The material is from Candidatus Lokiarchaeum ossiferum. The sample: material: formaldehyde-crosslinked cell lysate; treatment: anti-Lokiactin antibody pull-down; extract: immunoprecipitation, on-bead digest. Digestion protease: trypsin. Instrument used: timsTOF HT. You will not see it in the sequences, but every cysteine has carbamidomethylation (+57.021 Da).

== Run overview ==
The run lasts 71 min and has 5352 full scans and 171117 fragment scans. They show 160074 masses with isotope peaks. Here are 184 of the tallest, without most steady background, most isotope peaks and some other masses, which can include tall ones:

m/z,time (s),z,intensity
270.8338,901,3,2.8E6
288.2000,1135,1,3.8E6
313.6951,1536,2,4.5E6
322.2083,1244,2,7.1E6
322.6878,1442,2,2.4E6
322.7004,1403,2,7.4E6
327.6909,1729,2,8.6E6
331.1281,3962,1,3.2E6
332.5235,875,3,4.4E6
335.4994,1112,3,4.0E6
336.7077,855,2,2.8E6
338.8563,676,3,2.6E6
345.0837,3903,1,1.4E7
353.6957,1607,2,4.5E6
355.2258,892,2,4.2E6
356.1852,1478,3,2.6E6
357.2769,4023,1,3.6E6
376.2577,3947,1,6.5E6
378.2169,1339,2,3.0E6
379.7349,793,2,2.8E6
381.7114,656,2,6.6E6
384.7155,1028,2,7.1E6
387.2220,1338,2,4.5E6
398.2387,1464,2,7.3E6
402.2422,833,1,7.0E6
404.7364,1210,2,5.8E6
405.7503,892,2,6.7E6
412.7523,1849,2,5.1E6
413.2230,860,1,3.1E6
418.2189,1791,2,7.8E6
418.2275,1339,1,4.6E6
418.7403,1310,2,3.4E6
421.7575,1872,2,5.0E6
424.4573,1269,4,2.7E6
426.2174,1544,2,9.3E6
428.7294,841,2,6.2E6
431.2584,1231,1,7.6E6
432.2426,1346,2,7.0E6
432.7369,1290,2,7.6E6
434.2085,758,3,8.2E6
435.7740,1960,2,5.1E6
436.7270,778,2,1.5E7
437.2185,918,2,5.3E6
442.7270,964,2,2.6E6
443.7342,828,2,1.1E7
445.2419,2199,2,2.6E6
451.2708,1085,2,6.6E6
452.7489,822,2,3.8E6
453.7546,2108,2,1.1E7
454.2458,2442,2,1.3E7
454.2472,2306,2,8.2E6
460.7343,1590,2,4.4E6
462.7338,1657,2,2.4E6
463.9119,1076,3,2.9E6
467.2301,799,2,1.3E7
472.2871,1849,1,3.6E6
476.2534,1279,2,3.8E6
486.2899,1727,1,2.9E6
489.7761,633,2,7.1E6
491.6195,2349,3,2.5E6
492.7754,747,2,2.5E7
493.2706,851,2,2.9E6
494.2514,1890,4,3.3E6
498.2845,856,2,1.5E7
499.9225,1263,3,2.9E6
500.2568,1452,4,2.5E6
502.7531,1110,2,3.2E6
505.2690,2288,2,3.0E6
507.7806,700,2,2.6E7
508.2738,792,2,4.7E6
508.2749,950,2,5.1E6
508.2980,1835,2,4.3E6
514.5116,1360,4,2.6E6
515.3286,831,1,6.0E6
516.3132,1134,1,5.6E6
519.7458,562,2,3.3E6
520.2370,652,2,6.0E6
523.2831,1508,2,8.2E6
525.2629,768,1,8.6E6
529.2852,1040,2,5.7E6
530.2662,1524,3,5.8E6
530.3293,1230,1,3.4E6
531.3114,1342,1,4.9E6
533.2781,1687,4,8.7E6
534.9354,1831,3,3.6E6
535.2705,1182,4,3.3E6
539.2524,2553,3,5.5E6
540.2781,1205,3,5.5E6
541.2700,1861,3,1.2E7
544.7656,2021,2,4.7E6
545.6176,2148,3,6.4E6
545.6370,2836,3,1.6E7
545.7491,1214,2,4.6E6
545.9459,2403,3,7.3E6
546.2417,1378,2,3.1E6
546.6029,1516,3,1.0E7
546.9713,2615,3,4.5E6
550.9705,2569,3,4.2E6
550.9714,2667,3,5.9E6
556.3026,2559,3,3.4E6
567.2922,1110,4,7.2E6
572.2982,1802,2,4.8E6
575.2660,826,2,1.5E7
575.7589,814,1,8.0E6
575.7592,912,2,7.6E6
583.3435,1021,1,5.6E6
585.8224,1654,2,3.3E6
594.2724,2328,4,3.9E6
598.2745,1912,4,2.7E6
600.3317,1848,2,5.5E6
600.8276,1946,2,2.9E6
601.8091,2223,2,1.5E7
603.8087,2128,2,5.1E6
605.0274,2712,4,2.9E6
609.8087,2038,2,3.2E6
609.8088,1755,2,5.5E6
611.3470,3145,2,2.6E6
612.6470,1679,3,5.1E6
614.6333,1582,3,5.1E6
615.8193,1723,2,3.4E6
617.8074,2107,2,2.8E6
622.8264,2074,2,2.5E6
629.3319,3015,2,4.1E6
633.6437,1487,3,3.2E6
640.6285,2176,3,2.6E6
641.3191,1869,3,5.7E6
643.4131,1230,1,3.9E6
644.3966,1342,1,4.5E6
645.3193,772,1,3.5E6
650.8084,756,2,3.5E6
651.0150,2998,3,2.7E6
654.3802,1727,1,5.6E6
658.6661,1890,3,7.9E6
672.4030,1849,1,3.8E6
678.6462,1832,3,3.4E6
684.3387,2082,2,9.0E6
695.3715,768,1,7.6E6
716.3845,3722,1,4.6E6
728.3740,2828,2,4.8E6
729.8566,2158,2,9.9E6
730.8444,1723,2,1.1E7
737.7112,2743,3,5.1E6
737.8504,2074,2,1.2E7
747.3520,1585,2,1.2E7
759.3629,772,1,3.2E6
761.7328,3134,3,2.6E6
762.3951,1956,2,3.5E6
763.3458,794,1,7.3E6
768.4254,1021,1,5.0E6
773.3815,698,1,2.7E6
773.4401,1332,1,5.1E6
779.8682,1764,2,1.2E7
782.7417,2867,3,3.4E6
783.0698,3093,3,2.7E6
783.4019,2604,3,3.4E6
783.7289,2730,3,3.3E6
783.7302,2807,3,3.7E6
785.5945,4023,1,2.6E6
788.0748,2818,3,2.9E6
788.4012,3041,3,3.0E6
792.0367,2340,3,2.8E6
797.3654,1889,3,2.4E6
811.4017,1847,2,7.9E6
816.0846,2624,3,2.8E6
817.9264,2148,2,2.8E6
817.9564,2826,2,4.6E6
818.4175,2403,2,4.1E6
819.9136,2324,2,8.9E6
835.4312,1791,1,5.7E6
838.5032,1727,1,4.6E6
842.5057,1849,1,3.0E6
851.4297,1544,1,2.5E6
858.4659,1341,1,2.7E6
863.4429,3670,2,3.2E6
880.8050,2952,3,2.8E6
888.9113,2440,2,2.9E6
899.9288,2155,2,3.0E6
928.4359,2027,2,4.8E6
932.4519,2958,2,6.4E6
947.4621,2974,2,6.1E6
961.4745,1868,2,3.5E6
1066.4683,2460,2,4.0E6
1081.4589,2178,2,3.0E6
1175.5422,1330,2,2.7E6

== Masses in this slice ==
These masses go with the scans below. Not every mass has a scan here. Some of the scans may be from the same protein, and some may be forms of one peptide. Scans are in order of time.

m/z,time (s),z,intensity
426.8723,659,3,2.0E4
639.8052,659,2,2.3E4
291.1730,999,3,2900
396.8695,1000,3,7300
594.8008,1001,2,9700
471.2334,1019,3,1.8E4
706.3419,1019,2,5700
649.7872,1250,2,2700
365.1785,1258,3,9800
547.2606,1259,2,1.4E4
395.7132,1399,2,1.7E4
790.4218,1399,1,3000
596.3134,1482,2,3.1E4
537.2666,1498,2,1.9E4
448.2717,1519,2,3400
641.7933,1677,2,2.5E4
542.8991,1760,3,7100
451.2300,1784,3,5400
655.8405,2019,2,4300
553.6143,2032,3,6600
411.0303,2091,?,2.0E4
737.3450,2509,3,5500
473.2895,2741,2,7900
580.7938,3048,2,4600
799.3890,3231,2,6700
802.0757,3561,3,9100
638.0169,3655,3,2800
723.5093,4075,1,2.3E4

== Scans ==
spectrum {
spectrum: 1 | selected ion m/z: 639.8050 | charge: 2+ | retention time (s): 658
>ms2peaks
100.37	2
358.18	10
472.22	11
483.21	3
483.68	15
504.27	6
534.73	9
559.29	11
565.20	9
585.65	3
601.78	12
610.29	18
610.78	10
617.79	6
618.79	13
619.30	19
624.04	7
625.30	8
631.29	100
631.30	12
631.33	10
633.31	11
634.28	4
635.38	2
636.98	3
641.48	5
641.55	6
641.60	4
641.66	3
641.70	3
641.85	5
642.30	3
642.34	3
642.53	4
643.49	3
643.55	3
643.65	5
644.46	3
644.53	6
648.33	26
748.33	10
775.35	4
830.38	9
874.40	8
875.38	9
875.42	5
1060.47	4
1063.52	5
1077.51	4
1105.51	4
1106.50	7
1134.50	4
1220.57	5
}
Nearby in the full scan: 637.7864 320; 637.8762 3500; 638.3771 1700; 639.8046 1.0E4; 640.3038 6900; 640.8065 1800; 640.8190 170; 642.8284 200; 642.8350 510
Matched peaks: 504.27 is y4, 648.33 is y6 +SG, 358.18 is b4, 631.29 is b7 +GTD, 775.35 is b9 +SG, 874.40 is b10 +V, 631.30 is y6-NH3
Proposed peptide: RGSGGTDSGVTER
Confidence in the match: 90%
Protein: VCP-like ATPase (NEF87_004010, A0ABY6HW16)

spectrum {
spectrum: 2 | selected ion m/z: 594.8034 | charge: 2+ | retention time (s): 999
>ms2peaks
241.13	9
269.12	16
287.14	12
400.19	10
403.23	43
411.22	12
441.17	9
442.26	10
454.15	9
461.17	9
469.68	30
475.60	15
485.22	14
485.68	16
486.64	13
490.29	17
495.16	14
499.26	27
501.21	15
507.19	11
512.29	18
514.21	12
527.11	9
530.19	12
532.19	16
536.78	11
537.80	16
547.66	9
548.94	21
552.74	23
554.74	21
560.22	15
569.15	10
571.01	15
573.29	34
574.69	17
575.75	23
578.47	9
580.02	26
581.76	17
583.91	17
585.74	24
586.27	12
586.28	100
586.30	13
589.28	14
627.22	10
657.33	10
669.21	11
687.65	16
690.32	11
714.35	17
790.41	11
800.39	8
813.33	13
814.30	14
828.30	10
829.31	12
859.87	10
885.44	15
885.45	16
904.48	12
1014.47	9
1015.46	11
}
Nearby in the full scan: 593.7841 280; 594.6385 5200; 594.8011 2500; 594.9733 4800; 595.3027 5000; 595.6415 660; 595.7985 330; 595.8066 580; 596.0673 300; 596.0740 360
Matched peaks: 403.23 is y3 +VER, 400.19 is b3 +REN, 499.26 is b4 +V, 657.33 is b6 +TG, 885.45 is b8 +EV, 1014.47 is b9 +E, 287.14 is y2-NH3, 1015.46 is y9-NH3, 586.28 is precursor-NH3^2
Proposed peptide: RENVTGEVER
Confidence in the match: 99%
Protein: VCP-like ATPase (NEF87_004010, A0ABY6HW16)

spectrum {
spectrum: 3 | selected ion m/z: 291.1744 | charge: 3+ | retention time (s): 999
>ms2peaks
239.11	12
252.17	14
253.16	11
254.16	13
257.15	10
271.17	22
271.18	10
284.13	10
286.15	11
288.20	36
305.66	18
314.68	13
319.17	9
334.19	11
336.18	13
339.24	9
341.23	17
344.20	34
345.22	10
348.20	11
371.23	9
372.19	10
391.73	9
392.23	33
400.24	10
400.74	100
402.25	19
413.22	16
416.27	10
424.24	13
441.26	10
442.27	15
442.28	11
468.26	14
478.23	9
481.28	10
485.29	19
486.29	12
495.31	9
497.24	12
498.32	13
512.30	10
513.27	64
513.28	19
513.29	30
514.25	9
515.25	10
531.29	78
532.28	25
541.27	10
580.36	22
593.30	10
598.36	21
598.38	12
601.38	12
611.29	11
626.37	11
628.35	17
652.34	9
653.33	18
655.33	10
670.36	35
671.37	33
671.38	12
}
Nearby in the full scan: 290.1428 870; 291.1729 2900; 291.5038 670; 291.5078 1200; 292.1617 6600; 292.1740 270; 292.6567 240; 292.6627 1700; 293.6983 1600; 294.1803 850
Matched peaks: 288.20 is y2 +IR, 402.25 is y3 +N, 531.29 is y4 +E, 344.20 is y5^2 +R, 400.74 is y6^2 +L, 341.23 is b3 +ALR, 271.18 is y2-NH3, 513.28 is y4-H2O, 514.25 is y4-NH3, 670.36 is y5-NH3, 391.73 is y6-H2O^2, 392.23 is y6-NH3^2
Proposed peptide: ALRENIR
Confidence in the match: 80%
Lower-ranked matches: anything else, 20%
Protein: VCP-like ATPase (NEF87_004010, A0ABY6HW16), if the peptide is right

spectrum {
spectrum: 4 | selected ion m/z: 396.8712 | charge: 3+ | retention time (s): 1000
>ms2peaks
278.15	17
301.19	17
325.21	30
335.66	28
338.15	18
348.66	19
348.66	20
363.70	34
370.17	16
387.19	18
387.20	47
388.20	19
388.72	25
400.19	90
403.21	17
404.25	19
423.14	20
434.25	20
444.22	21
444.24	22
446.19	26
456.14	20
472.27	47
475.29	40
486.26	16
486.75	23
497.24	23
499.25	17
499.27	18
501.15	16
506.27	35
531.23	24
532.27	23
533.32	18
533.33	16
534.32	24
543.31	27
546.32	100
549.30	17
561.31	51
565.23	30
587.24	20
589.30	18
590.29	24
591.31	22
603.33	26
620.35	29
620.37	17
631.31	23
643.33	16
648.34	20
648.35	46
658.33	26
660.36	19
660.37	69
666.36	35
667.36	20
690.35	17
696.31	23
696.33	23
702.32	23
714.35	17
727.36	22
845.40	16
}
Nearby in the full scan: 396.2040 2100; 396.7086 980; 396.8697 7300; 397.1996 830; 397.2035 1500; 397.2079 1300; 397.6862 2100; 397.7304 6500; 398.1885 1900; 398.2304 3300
Matched peaks: 532.27 is y4, 589.30 is y5 +G, 690.35 is y6 +T, 400.19 is b3 +REN, 499.27 is b4 +V
Proposed peptide: RENVTGEVER
Confidence in the match: 90%
Protein: VCP-like ATPase (NEF87_004010, A0ABY6HW16)

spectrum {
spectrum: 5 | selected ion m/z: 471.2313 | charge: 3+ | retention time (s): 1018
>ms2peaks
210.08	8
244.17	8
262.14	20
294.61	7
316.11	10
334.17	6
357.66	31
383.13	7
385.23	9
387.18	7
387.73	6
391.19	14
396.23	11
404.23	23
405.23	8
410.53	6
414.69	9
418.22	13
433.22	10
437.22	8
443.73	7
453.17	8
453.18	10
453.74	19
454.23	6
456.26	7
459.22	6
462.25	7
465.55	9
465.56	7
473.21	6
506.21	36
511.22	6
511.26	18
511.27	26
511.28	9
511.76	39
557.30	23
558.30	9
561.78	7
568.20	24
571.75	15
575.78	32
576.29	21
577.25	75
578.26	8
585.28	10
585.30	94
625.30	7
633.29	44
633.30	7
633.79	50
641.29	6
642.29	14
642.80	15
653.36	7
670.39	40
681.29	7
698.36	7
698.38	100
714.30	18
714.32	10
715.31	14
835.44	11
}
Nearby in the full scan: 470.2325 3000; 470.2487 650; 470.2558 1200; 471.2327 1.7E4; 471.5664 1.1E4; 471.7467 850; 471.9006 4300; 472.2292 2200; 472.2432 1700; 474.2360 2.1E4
Matched peaks: 262.14 is y2 +DK, 391.19 is y3 +E, 506.21 is y4 +D, 577.25 is y5 +A, 714.30 is y6 +H, 357.66 is y6^2, 571.75 is y10^2, 385.23 is b3 +IRD, 456.26 is b4 +A, 585.30 is b5 +E, 698.38 is b6 +L, 835.44 is b7 +H, 418.22 is b7^2, 453.74 is b8^2 +A, 511.26 is b9^2 +D, 575.78 is b10^2 +E, 633.29 is b11^2 +D, 641.29 is y11-NH3^2, 557.30 is a5, 670.39 is a6, 465.55 is precursor-NH3^3, 453.18 is internal HADE, 633.79 is b11^2 iso1
Proposed peptide: IRDAELHADEDK
Confidence in the match: 99%
Protein: Chaperone protein DnaK (dnaK, A0ABY6HR90)

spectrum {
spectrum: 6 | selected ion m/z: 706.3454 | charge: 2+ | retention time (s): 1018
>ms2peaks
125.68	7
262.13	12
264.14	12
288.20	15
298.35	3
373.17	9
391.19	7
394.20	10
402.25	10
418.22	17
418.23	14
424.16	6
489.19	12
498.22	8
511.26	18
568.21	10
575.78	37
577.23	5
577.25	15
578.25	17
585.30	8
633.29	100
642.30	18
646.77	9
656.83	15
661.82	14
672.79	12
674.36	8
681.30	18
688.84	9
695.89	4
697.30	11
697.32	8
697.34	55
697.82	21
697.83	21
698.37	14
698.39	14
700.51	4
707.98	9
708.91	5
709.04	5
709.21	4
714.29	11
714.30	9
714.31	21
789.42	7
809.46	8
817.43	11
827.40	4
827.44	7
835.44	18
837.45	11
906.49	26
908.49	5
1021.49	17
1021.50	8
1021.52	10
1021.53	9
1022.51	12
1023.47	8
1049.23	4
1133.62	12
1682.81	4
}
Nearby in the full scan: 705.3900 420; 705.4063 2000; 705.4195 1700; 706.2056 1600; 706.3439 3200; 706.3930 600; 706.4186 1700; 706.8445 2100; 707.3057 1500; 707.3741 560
The same neutral mass as scan 5, in a different charge state and at about the same time. Shared peaks include scan 5's b7, b7^2, b9^2, b10^2, b11^2, y3, y5 and y6.
Matched peaks: 391.19 is y3 +EDK, 577.25 is y5 +AD, 714.31 is y6 +H, 827.40 is y7 +L, 585.30 is b5, 698.37 is b6 +L, 835.44 is b7 +H, 418.23 is b7^2, 906.49 is b8 +A, 1021.50 is b9 +D, 511.26 is b9^2, 575.78 is b10^2 +E, 633.29 is b11^2 +D, 373.17 is y3-H2O, 489.19 is y4-NH3, 817.43 is b7-H2O, 697.34 is precursor-H2O^2, 697.83 is precursor-NH3^2
Proposed peptide: IRDAELHADEDK
Confidence in the match: 99%
Protein: Chaperone protein DnaK (dnaK, A0ABY6HR90)

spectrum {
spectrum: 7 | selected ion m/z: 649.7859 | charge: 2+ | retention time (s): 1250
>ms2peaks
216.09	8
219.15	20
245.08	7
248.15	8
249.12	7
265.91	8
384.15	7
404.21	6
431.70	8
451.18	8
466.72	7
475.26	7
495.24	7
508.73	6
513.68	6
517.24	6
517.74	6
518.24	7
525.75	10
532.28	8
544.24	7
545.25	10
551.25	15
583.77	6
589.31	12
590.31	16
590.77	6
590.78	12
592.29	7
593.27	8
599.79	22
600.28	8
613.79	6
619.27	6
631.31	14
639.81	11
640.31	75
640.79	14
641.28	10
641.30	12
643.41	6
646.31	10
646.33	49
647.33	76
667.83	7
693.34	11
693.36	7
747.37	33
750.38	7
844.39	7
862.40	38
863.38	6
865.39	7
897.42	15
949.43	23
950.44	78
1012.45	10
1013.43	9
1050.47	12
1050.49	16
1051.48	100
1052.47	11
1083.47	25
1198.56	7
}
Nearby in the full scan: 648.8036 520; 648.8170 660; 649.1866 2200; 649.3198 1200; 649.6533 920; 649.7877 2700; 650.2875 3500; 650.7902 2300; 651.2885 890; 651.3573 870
Matched peaks: 475.26 is y4, 693.36 is y6 +AF, 897.42 is y8 +GM(ox), 1012.45 is y9 +D, 1083.47 is y10 +A, 216.09 is b2 +NT, 583.77 is y11-H2O^2, 384.15 is b4-H2O, 640.79 is precursor-H2O^2, 641.28 is precursor-NH3^2
Proposed peptide: NTADGM(ox)AFQAEK
Confidence in the match: 90%
Protein: Chaperone protein DnaK (dnaK, A0ABY6HR90)

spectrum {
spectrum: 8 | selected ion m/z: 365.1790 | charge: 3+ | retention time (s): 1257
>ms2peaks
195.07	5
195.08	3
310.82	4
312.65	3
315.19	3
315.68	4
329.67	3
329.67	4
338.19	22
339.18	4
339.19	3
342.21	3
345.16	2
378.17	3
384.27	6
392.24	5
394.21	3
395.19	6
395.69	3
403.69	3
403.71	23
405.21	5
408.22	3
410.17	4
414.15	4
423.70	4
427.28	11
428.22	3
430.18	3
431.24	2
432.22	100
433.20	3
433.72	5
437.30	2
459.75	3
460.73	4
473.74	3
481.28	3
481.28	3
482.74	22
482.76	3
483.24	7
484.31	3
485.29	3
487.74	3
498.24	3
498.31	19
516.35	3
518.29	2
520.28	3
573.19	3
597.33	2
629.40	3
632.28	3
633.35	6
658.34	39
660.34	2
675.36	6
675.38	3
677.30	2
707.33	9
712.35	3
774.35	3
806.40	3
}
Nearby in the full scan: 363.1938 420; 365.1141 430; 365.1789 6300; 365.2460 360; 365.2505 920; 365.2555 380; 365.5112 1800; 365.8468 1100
Matched peaks: 675.38 is y5, 338.19 is y5^2, 806.40 is y6 +M, 403.71 is y6^2, 432.22 is y7^2 +G, 482.74 is y8^2 +T, 427.28 is y3-NH3, 498.31 is y4-NH3, 658.34 is y5-NH3, 329.67 is y5-NH3^2, 395.19 is y6-NH3^2, 423.70 is y7-NH3^2, 473.74 is y8-H2O^2
Proposed peptide: ETGMCALRR
Confidence in the match: 98%
Protein: VCP-like ATPase (NEF87_004010, A0ABY6HW16)

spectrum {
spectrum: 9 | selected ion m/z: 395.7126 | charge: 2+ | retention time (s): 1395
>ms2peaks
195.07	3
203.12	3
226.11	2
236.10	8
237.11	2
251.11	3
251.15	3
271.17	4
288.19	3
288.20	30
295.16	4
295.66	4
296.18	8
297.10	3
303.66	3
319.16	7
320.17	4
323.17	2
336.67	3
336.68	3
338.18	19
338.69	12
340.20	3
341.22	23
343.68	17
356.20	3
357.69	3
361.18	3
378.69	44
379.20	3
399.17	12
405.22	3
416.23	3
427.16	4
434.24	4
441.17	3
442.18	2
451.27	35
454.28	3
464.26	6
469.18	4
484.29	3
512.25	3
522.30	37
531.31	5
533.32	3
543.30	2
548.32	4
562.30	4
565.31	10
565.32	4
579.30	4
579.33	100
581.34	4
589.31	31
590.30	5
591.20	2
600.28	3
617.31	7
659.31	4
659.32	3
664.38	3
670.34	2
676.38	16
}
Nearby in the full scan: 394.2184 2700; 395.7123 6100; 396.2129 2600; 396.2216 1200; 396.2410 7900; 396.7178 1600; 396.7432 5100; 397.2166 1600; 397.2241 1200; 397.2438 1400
Matched peaks: 288.20 is y2 +LR, 451.27 is y3 +Y, 522.30 is y4 +A, 579.33 is y5 +G, 676.38 is y6 +P, 338.69 is y6^2, 271.17 is y2-NH3, 434.24 is y3-NH3, 562.30 is y5-NH3
Proposed peptide: NPGAYLR
Confidence in the match: 98%
Protein: VCP-like ATPase (NEF87_004010, A0ABY6HW16)

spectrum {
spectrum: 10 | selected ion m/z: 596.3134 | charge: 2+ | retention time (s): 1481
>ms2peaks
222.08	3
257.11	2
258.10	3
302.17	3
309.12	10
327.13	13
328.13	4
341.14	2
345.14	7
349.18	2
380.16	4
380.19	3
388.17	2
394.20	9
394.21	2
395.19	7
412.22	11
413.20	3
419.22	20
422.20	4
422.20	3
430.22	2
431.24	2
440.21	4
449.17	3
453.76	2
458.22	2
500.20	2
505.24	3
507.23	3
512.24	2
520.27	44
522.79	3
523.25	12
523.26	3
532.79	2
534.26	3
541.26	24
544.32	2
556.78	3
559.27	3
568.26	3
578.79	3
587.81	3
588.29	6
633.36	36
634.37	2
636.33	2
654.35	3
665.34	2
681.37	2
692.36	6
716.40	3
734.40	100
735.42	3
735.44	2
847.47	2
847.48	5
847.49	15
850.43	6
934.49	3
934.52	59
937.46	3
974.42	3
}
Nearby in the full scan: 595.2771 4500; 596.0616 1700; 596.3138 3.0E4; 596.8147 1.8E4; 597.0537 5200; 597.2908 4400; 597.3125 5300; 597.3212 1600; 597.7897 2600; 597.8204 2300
Matched peaks: 419.22 is y4, 520.27 is y5 +T, 633.36 is y6 +I, 734.40 is y7 +T, 847.49 is y8 +I, 934.52 is y9 +S, 258.10 is b2 +EQ, 345.14 is b3 +S, 458.22 is b4 +I, 559.27 is b5 +T, 716.40 is y7-H2O, 522.79 is y10-H2O^2, 327.13 is b3-H2O, 440.21 is b4-H2O, 541.26 is b5-H2O, 302.17 is internal SIT
Proposed peptide: EQSITITGQSK
Confidence in the match: 99%
Protein: Chaperone protein DnaK (dnaK, A0ABY6HR90)

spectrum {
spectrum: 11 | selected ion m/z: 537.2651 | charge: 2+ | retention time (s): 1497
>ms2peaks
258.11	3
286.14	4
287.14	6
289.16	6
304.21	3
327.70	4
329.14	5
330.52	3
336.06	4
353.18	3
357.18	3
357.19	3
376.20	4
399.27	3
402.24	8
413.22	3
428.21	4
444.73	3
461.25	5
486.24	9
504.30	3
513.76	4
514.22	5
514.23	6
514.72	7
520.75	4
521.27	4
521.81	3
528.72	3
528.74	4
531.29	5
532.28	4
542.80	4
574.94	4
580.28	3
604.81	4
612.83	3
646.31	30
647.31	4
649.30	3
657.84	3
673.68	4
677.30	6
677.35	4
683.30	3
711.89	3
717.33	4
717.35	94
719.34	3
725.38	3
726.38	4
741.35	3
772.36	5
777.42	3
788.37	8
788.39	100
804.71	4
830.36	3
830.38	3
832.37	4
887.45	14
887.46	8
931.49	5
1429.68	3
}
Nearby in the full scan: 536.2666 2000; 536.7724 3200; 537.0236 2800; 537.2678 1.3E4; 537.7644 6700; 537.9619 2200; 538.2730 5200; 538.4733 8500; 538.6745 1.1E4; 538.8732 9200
Matched peaks: 289.16 is y2 +NR, 402.24 is y3 +L, 531.29 is y4 +E, 646.31 is y5 +D, 717.35 is y6 +A, 788.39 is y7 +A, 887.46 is y8 +V, 286.14 is b3 +DAV, 357.18 is b4 +A, 428.21 is b5 +A, 528.74 is precursor-NH3^2, 258.11 is internal AAD
Proposed peptide: DAVAADELNR
Confidence in the match: 99%
Protein: Chaperone protein DnaK (dnaK, A0ABY6HR90)

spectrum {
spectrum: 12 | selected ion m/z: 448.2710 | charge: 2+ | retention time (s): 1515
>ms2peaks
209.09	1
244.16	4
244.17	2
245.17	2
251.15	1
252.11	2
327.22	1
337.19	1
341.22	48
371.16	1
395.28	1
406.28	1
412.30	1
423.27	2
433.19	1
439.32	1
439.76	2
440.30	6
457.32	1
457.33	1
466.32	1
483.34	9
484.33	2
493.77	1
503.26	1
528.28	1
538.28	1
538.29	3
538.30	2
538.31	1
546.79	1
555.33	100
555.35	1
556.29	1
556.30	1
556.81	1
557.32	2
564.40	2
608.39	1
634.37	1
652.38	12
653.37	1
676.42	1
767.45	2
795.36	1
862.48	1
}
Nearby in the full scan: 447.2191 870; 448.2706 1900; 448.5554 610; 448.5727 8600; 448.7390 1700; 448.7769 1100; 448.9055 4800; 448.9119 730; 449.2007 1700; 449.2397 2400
Matched peaks: 244.17 is y2 +PK, 341.22 is y3 +P, 327.22 is b3 +RLG, 440.30 is b4 +I, 555.33 is b5 +D, 652.38 is b6 +P, 423.27 is b4-NH3, 538.30 is b5-NH3, 634.37 is b6-H2O, 439.76 is precursor-NH3^2
Proposed peptide: RLGIDPPK
Confidence in the match: 98%
Protein: VCP-like ATPase (NEF87_004010, A0ABY6HW16)

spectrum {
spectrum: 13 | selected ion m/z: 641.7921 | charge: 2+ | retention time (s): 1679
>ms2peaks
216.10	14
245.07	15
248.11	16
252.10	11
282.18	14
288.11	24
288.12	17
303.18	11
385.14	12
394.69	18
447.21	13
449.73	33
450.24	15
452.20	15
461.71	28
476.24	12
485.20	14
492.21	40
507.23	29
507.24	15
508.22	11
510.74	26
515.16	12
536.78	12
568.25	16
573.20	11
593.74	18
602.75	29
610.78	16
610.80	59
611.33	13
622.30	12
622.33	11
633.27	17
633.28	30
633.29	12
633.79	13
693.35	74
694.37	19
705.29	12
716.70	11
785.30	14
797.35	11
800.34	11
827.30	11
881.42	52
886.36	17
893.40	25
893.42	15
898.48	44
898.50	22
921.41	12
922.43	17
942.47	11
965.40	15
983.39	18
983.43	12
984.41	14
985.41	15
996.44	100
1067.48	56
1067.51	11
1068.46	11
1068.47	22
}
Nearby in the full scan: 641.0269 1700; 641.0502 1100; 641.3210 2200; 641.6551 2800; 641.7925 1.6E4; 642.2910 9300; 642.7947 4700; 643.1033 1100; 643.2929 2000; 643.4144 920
Compared with scan 7, the neutral mass is about 15.99 Da lighter. The peaks in common include that scan's b2 and y6. Moved by the same mass: that scan's y8 to 881.42, y9 to 996.44, y10 to 1067.48.
Matched peaks: 622.33 is y5, 693.35 is y6 +A, 881.42 is y8 +GM, 996.44 is y9 +D, 1067.48 is y10 +A, 216.10 is b2 +NT, 385.14 is b4-NH3, 573.20 is b6-NH3, 633.28 is precursor-NH3^2
Proposed peptide: NTADGMAFQAEK
Confidence in the match: 90%
Protein: Chaperone protein DnaK (dnaK, A0ABY6HR90)

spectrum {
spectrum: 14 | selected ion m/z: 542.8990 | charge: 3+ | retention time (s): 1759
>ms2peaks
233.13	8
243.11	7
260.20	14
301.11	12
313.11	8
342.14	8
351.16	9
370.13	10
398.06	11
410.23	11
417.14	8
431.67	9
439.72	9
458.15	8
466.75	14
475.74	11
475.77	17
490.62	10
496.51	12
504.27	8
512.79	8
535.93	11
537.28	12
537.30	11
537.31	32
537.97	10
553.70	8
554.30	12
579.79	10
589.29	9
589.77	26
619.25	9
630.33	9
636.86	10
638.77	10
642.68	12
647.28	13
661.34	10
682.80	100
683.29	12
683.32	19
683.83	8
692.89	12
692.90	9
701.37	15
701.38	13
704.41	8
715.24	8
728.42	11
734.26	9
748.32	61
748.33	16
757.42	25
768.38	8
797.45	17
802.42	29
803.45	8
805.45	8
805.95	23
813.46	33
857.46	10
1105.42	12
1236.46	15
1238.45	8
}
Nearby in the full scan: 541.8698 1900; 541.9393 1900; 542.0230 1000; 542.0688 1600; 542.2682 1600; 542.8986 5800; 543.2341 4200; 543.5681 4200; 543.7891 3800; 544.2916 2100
Matched peaks: 260.20 is y2 +LK, 504.27 is y4 +ED, 439.72 is y7^2 +KMD, 589.77 is y10^2 +NAD, 647.28 is y11^2 +D, 682.80 is y12^2 +A, 748.32 is y13^2 +M, 638.77 is y11-NH3^2, 1105.42 is b10-H2O, 553.70 is b10-NH3^2, 301.11 is internal ADN
Proposed peptide: MMADNADKMDEDLK
Confidence in the match: 99%
Protein: Chaperone protein DnaK (dnaK, A0ABY6HR90)

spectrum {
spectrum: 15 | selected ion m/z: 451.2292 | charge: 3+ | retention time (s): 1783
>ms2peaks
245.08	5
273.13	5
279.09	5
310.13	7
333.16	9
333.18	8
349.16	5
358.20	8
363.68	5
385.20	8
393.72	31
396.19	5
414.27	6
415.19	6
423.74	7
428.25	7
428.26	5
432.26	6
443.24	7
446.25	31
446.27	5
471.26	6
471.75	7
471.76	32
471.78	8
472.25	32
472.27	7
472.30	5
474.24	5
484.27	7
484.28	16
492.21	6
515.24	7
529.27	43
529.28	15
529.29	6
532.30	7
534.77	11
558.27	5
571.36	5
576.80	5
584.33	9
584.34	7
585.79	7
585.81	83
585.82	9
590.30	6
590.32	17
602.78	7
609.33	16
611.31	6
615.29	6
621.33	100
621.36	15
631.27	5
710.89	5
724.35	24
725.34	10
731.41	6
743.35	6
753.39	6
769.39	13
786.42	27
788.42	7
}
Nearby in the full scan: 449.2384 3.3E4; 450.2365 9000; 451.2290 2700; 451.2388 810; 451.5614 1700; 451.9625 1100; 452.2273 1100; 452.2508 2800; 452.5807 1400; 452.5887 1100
Matched peaks: 333.18 is y3 +GEK, 446.25 is y4 +L, 609.33 is y5 +Y, 724.35 is y6 +D, 428.25 is b4, 743.35 is b7 +AED, 725.34 is b7-H2O
Proposed peptide: IKADAEDYLGEK
Confidence in the match: 90%
Protein: Chaperone protein DnaK (dnaK, A0ABY6HR90)

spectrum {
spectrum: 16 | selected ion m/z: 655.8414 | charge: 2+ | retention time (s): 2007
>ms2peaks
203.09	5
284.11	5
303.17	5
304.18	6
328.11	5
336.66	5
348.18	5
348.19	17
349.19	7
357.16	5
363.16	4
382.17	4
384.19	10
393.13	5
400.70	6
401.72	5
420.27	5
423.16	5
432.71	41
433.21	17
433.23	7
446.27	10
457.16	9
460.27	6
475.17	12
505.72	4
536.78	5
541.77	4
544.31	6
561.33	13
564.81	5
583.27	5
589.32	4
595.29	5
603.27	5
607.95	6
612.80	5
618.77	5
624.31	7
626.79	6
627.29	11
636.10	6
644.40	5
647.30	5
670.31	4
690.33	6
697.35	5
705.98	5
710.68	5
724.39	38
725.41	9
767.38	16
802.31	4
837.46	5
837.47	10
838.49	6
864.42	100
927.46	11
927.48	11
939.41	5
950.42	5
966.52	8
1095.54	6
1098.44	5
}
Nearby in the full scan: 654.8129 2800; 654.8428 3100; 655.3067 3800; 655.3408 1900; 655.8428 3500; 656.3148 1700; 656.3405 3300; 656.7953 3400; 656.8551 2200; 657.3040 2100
Matched peaks: 670.31 is y6, 767.38 is y7 +P, 384.19 is y7^2, 864.42 is y8 +P, 432.71 is y8^2, 348.19 is b3 +LAY, 544.31 is b5 +VP, 349.19 is internal PPPG
Proposed peptide: LAYVPPPGPEDR
Confidence in the match: 90%
Protein: VCP-like ATPase (NEF87_004010, A0ABY6HW16)

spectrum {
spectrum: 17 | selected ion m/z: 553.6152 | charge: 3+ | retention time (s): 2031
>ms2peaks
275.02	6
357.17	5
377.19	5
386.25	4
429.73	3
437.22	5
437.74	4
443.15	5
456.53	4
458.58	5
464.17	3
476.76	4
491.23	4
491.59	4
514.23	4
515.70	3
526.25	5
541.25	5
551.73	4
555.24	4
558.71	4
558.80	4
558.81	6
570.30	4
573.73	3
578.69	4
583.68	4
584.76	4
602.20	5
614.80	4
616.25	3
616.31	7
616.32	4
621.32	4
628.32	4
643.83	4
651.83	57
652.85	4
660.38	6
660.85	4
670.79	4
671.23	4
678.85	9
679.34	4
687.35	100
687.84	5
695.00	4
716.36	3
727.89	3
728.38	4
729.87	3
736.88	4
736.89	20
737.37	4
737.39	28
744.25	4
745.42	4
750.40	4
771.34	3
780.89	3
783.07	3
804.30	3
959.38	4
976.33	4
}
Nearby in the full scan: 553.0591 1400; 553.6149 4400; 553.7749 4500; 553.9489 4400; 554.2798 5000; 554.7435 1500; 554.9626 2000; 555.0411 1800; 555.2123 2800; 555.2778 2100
Matched peaks: 437.74 is y7^2, 558.81 is y9^2 +EL, 616.31 is y10^2 +D, 651.83 is y11^2 +A, 687.35 is y12^2 +A, 736.89 is y13^2 +V, 357.17 is b4, 678.85 is y12-NH3^2, 727.89 is y13-H2O^2, 728.38 is y13-NH3^2, 737.39 is y13^2 iso1
Proposed peptide: DAVAADELNRINETK
Confidence in the match: 90%
Protein: Chaperone protein DnaK (dnaK, A0ABY6HR90)

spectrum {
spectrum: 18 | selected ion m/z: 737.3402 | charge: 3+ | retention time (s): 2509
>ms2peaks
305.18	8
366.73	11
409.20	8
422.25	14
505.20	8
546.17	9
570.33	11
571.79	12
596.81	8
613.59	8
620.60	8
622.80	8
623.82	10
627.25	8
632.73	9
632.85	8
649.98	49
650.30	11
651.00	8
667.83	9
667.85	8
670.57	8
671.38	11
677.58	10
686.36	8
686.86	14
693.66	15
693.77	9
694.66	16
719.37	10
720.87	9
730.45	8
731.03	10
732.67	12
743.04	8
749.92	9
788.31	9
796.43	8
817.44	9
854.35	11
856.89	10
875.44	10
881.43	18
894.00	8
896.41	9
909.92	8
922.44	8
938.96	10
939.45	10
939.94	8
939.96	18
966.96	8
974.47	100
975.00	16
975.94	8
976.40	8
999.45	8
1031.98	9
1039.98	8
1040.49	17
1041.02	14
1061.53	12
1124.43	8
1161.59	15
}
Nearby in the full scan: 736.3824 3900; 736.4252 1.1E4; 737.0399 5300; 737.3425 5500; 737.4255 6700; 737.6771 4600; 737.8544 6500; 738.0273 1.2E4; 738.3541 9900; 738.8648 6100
Compared with scan 14, this peptide measures about 583.32 Da heavier. Shifted by that mass, divided by the ion's charge: that scan's y10^2 to 881.43 (y15^2 here), y11^2 to 938.96 (y16^2 here), y12^2 to 974.47 (y17^2 here), y13^2 to 1039.98 (y18^2 here).
Matched peaks: 730.45 is y6, 881.43 is y15^2, 938.96 is y16^2 +D, 974.47 is y17^2 +A, 649.98 is y17^3, 1039.98 is y18^2 +M, 693.66 is y18^3, 546.17 is b5-NH3, 1040.49 is y18^2 iso1
Proposed peptide: MMADNADKMDEDLKNDLIK
Confidence in the match: 90%
Protein: Chaperone protein DnaK (dnaK, A0ABY6HR90)

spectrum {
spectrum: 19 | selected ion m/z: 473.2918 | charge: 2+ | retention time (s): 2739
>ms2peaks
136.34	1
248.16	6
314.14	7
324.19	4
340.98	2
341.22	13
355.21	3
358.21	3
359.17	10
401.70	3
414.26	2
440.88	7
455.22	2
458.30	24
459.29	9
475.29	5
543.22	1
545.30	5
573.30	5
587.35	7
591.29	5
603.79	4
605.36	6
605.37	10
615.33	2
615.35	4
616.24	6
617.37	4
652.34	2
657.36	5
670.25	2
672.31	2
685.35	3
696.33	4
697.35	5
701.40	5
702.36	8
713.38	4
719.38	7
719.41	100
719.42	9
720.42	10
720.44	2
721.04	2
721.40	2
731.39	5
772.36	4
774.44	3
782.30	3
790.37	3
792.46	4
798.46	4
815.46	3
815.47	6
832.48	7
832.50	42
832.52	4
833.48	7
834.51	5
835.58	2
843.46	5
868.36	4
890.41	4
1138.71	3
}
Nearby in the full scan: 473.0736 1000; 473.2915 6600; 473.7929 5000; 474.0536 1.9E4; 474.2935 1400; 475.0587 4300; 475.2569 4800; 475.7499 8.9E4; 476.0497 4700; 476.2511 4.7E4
Matched peaks: 248.16 is y2 +TK, 458.30 is y4 +PI, 605.37 is y5 +F, 719.41 is y6 +N, 832.50 is y7 +L, 341.22 is b3 +LLN, 587.35 is y5-H2O, 701.40 is y6-H2O, 815.46 is y7-NH3, 324.19 is b3-NH3
Proposed peptide: LLNFPITK
Confidence in the match: 99%
Protein: VCP-like ATPase (NEF87_004010, A0ABY6HW16)

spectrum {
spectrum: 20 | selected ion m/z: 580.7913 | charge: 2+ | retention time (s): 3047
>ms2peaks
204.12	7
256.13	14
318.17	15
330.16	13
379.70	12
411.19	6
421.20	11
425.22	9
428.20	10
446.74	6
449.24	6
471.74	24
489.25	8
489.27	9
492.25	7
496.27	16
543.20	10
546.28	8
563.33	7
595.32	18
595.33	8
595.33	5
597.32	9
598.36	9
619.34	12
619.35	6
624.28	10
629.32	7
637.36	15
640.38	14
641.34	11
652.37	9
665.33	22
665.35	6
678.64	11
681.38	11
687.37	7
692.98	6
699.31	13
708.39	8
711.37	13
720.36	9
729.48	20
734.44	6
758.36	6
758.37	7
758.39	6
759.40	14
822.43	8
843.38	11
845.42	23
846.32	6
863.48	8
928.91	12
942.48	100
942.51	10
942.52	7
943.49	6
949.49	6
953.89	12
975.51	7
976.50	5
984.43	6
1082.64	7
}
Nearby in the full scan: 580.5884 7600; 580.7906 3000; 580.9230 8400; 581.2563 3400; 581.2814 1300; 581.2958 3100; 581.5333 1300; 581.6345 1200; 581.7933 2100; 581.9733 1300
Matched peaks: 425.22 is y3 +FMK, 496.27 is y4 +A, 595.33 is y5 +V, 758.39 is y6 +Y, 379.70 is y6^2, 845.42 is y7 +S, 942.48 is y8 +P, 471.74 is y8^2, 665.33 is b6
Proposed peptide: AFPSYVAFMK
Confidence in the match: 99%
Protein: Chaperone protein DnaK (dnaK, A0ABY6HR90)

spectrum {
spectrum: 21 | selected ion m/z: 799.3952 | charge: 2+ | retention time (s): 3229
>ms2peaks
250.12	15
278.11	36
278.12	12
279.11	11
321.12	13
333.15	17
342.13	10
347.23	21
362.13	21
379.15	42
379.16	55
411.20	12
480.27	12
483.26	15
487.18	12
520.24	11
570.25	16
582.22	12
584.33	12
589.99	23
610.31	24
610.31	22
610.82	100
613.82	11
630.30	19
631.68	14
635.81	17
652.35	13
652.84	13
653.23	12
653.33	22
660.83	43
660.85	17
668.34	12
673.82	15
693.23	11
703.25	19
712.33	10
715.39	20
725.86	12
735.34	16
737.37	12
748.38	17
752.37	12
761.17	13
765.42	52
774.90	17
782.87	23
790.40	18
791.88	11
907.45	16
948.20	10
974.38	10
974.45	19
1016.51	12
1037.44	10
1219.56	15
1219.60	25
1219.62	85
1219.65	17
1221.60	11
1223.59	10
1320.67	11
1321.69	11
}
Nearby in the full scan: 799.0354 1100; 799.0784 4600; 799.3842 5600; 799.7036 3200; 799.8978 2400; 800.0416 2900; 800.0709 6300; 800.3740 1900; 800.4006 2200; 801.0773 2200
Matched peaks: 347.23 is y3 +LSK, 765.42 is y7, 1219.62 is y11, 610.31 is y11^2, 1320.67 is y12 +T, 660.83 is y12^2, 278.11 is b2 +NY, 379.16 is b3 +T, 748.38 is y7-NH3, 362.13 is b3-NH3, 703.25 is b6-NH3, 250.12 is a2, 790.40 is precursor-H2O^2, 342.13 is internal PED
Proposed peptide: NYTPEDISSMILSK
Confidence in the match: 90%
Protein: Chaperone protein DnaK (dnaK, A0ABY6HR90)

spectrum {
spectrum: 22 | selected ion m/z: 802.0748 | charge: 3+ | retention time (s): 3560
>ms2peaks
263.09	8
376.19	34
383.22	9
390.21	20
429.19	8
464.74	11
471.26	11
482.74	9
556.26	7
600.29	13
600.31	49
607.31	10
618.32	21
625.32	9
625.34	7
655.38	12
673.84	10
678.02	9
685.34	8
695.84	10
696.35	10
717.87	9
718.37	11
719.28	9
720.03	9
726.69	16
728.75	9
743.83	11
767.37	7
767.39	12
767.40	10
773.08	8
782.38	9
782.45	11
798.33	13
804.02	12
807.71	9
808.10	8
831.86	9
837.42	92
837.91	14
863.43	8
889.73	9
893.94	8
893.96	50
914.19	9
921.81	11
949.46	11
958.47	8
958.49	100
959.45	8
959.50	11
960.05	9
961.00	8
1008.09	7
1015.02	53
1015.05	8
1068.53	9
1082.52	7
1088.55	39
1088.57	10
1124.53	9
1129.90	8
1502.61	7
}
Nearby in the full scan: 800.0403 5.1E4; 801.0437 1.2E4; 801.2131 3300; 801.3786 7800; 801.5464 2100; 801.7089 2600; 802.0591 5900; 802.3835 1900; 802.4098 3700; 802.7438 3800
Matched peaks: 767.40 is y7, 695.84 is y12^2, 837.42 is y15^2 +PSV, 893.96 is y16^2 +I, 958.49 is y17^2 +E, 1015.02 is y18^2 +I, 1088.55 is y19^2 +F, 376.19 is b3 +EVF, 618.32 is b5 +IE, 949.46 is y17-H2O^2, 471.26 is b4-H2O, 600.31 is b5-H2O, 390.21 is internal FIE
Proposed peptide: EVFIEIPSVHWSNVGGLEYTK
Confidence in the match: 90%
Protein: VCP-like ATPase (NEF87_004010, A0ABY6HW16)

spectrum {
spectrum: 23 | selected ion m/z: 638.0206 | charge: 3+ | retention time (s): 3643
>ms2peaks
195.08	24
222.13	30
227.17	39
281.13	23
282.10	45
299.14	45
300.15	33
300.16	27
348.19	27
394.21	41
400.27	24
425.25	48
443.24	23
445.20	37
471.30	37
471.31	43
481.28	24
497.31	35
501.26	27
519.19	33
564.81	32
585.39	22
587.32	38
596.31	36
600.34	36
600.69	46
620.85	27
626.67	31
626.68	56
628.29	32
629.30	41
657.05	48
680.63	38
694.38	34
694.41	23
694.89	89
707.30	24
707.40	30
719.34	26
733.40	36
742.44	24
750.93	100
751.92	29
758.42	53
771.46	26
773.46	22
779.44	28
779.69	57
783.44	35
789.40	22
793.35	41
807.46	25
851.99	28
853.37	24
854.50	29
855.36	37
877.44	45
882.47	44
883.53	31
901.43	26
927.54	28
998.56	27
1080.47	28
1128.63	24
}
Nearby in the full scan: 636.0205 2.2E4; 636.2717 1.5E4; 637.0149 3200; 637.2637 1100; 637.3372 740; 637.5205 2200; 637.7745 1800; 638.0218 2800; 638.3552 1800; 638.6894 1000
Matched peaks: 400.27 is y3 +PKR, 471.30 is y4 +A, 883.53 is y8, 620.85 is y11^2 +IDE, 694.38 is y12^2 +F, 750.93 is y13^2 +I, 807.46 is y14^2 +I, 299.14 is b3 +NPS, 281.13 is b3-H2O, 394.21 is b4-H2O, 882.47 is b8-H2O
Proposed peptide: NPSIIFIDEIDAIAPKR
Confidence in the match: 90%
Protein: VCP-like ATPase (NEF87_004010, A0ABY6HW16)

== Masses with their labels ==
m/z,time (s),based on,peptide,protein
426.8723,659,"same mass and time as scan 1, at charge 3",RGSGGTDSGVTER,VCP-like ATPase (A0ABY6HW16)
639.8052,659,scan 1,RGSGGTDSGVTER,VCP-like ATPase (A0ABY6HW16)
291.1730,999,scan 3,ALRENIR (uncertain),"VCP-like ATPase (A0ABY6HW16), if the peptide is right"
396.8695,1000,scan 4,RENVTGEVER,VCP-like ATPase (A0ABY6HW16)
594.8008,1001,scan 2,RENVTGEVER,VCP-like ATPase (A0ABY6HW16)
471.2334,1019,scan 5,IRDAELHADEDK,dnaK
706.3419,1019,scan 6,IRDAELHADEDK,dnaK
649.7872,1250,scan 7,NTADGM(ox)AFQAEK,dnaK
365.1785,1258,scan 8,ETGMCALRR,VCP-like ATPase (A0ABY6HW16)
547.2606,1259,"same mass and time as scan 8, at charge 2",ETGMCALRR,VCP-like ATPase (A0ABY6HW16)
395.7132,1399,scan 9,NPGAYLR,VCP-like ATPase (A0ABY6HW16)
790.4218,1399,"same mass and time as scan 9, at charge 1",NPGAYLR,VCP-like ATPase (A0ABY6HW16)
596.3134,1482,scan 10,EQSITITGQSK,dnaK
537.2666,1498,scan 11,DAVAADELNR,dnaK
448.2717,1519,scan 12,RLGIDPPK,VCP-like ATPase (A0ABY6HW16)
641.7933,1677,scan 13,NTADGMAFQAEK,dnaK
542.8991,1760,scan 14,MMADNADKMDEDLK,dnaK
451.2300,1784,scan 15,IKADAEDYLGEK,dnaK
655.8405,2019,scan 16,LAYVPPPGPEDR,VCP-like ATPase (A0ABY6HW16)
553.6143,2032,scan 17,DAVAADELNRINETK,dnaK
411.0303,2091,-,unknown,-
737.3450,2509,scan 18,MMADNADKMDEDLKNDLIK,dnaK
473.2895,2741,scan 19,LLNFPITK,VCP-like ATPase (A0ABY6HW16)
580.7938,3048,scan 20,AFPSYVAFMK,dnaK
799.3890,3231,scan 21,NYTPEDISSMILSK,dnaK
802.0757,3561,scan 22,EVFIEIPSVHWSNVGGLEYTK,VCP-like ATPase (A0ABY6HW16)
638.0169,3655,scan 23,NPSIIFIDEIDAIAPKR,VCP-like ATPase (A0ABY6HW16)
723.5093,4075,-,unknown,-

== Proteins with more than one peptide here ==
- Scans 1, 2, 4, 8, 9, 12, 16, 19, 22 and 23: 9 peptides of VCP-like ATPase (NEF87_004010, A0ABY6HW16). These scans cover residues 132-139, 222-229, 287-312, 407-415, 456-476, 489-495, 576-588 and 631-642 of its 746 residues. Scan 3 may belong here too.
- Scans 5, 6, 7, 10, 11, 13, 14, 15, 17, 18, 20 and 21: 10 peptides of Chaperone protein DnaK (dnaK, A0ABY6HR90). These scans cover residues 47-56, 97-122, 482-492, 502-513, 523-553 and 560-574 of its 658 residues.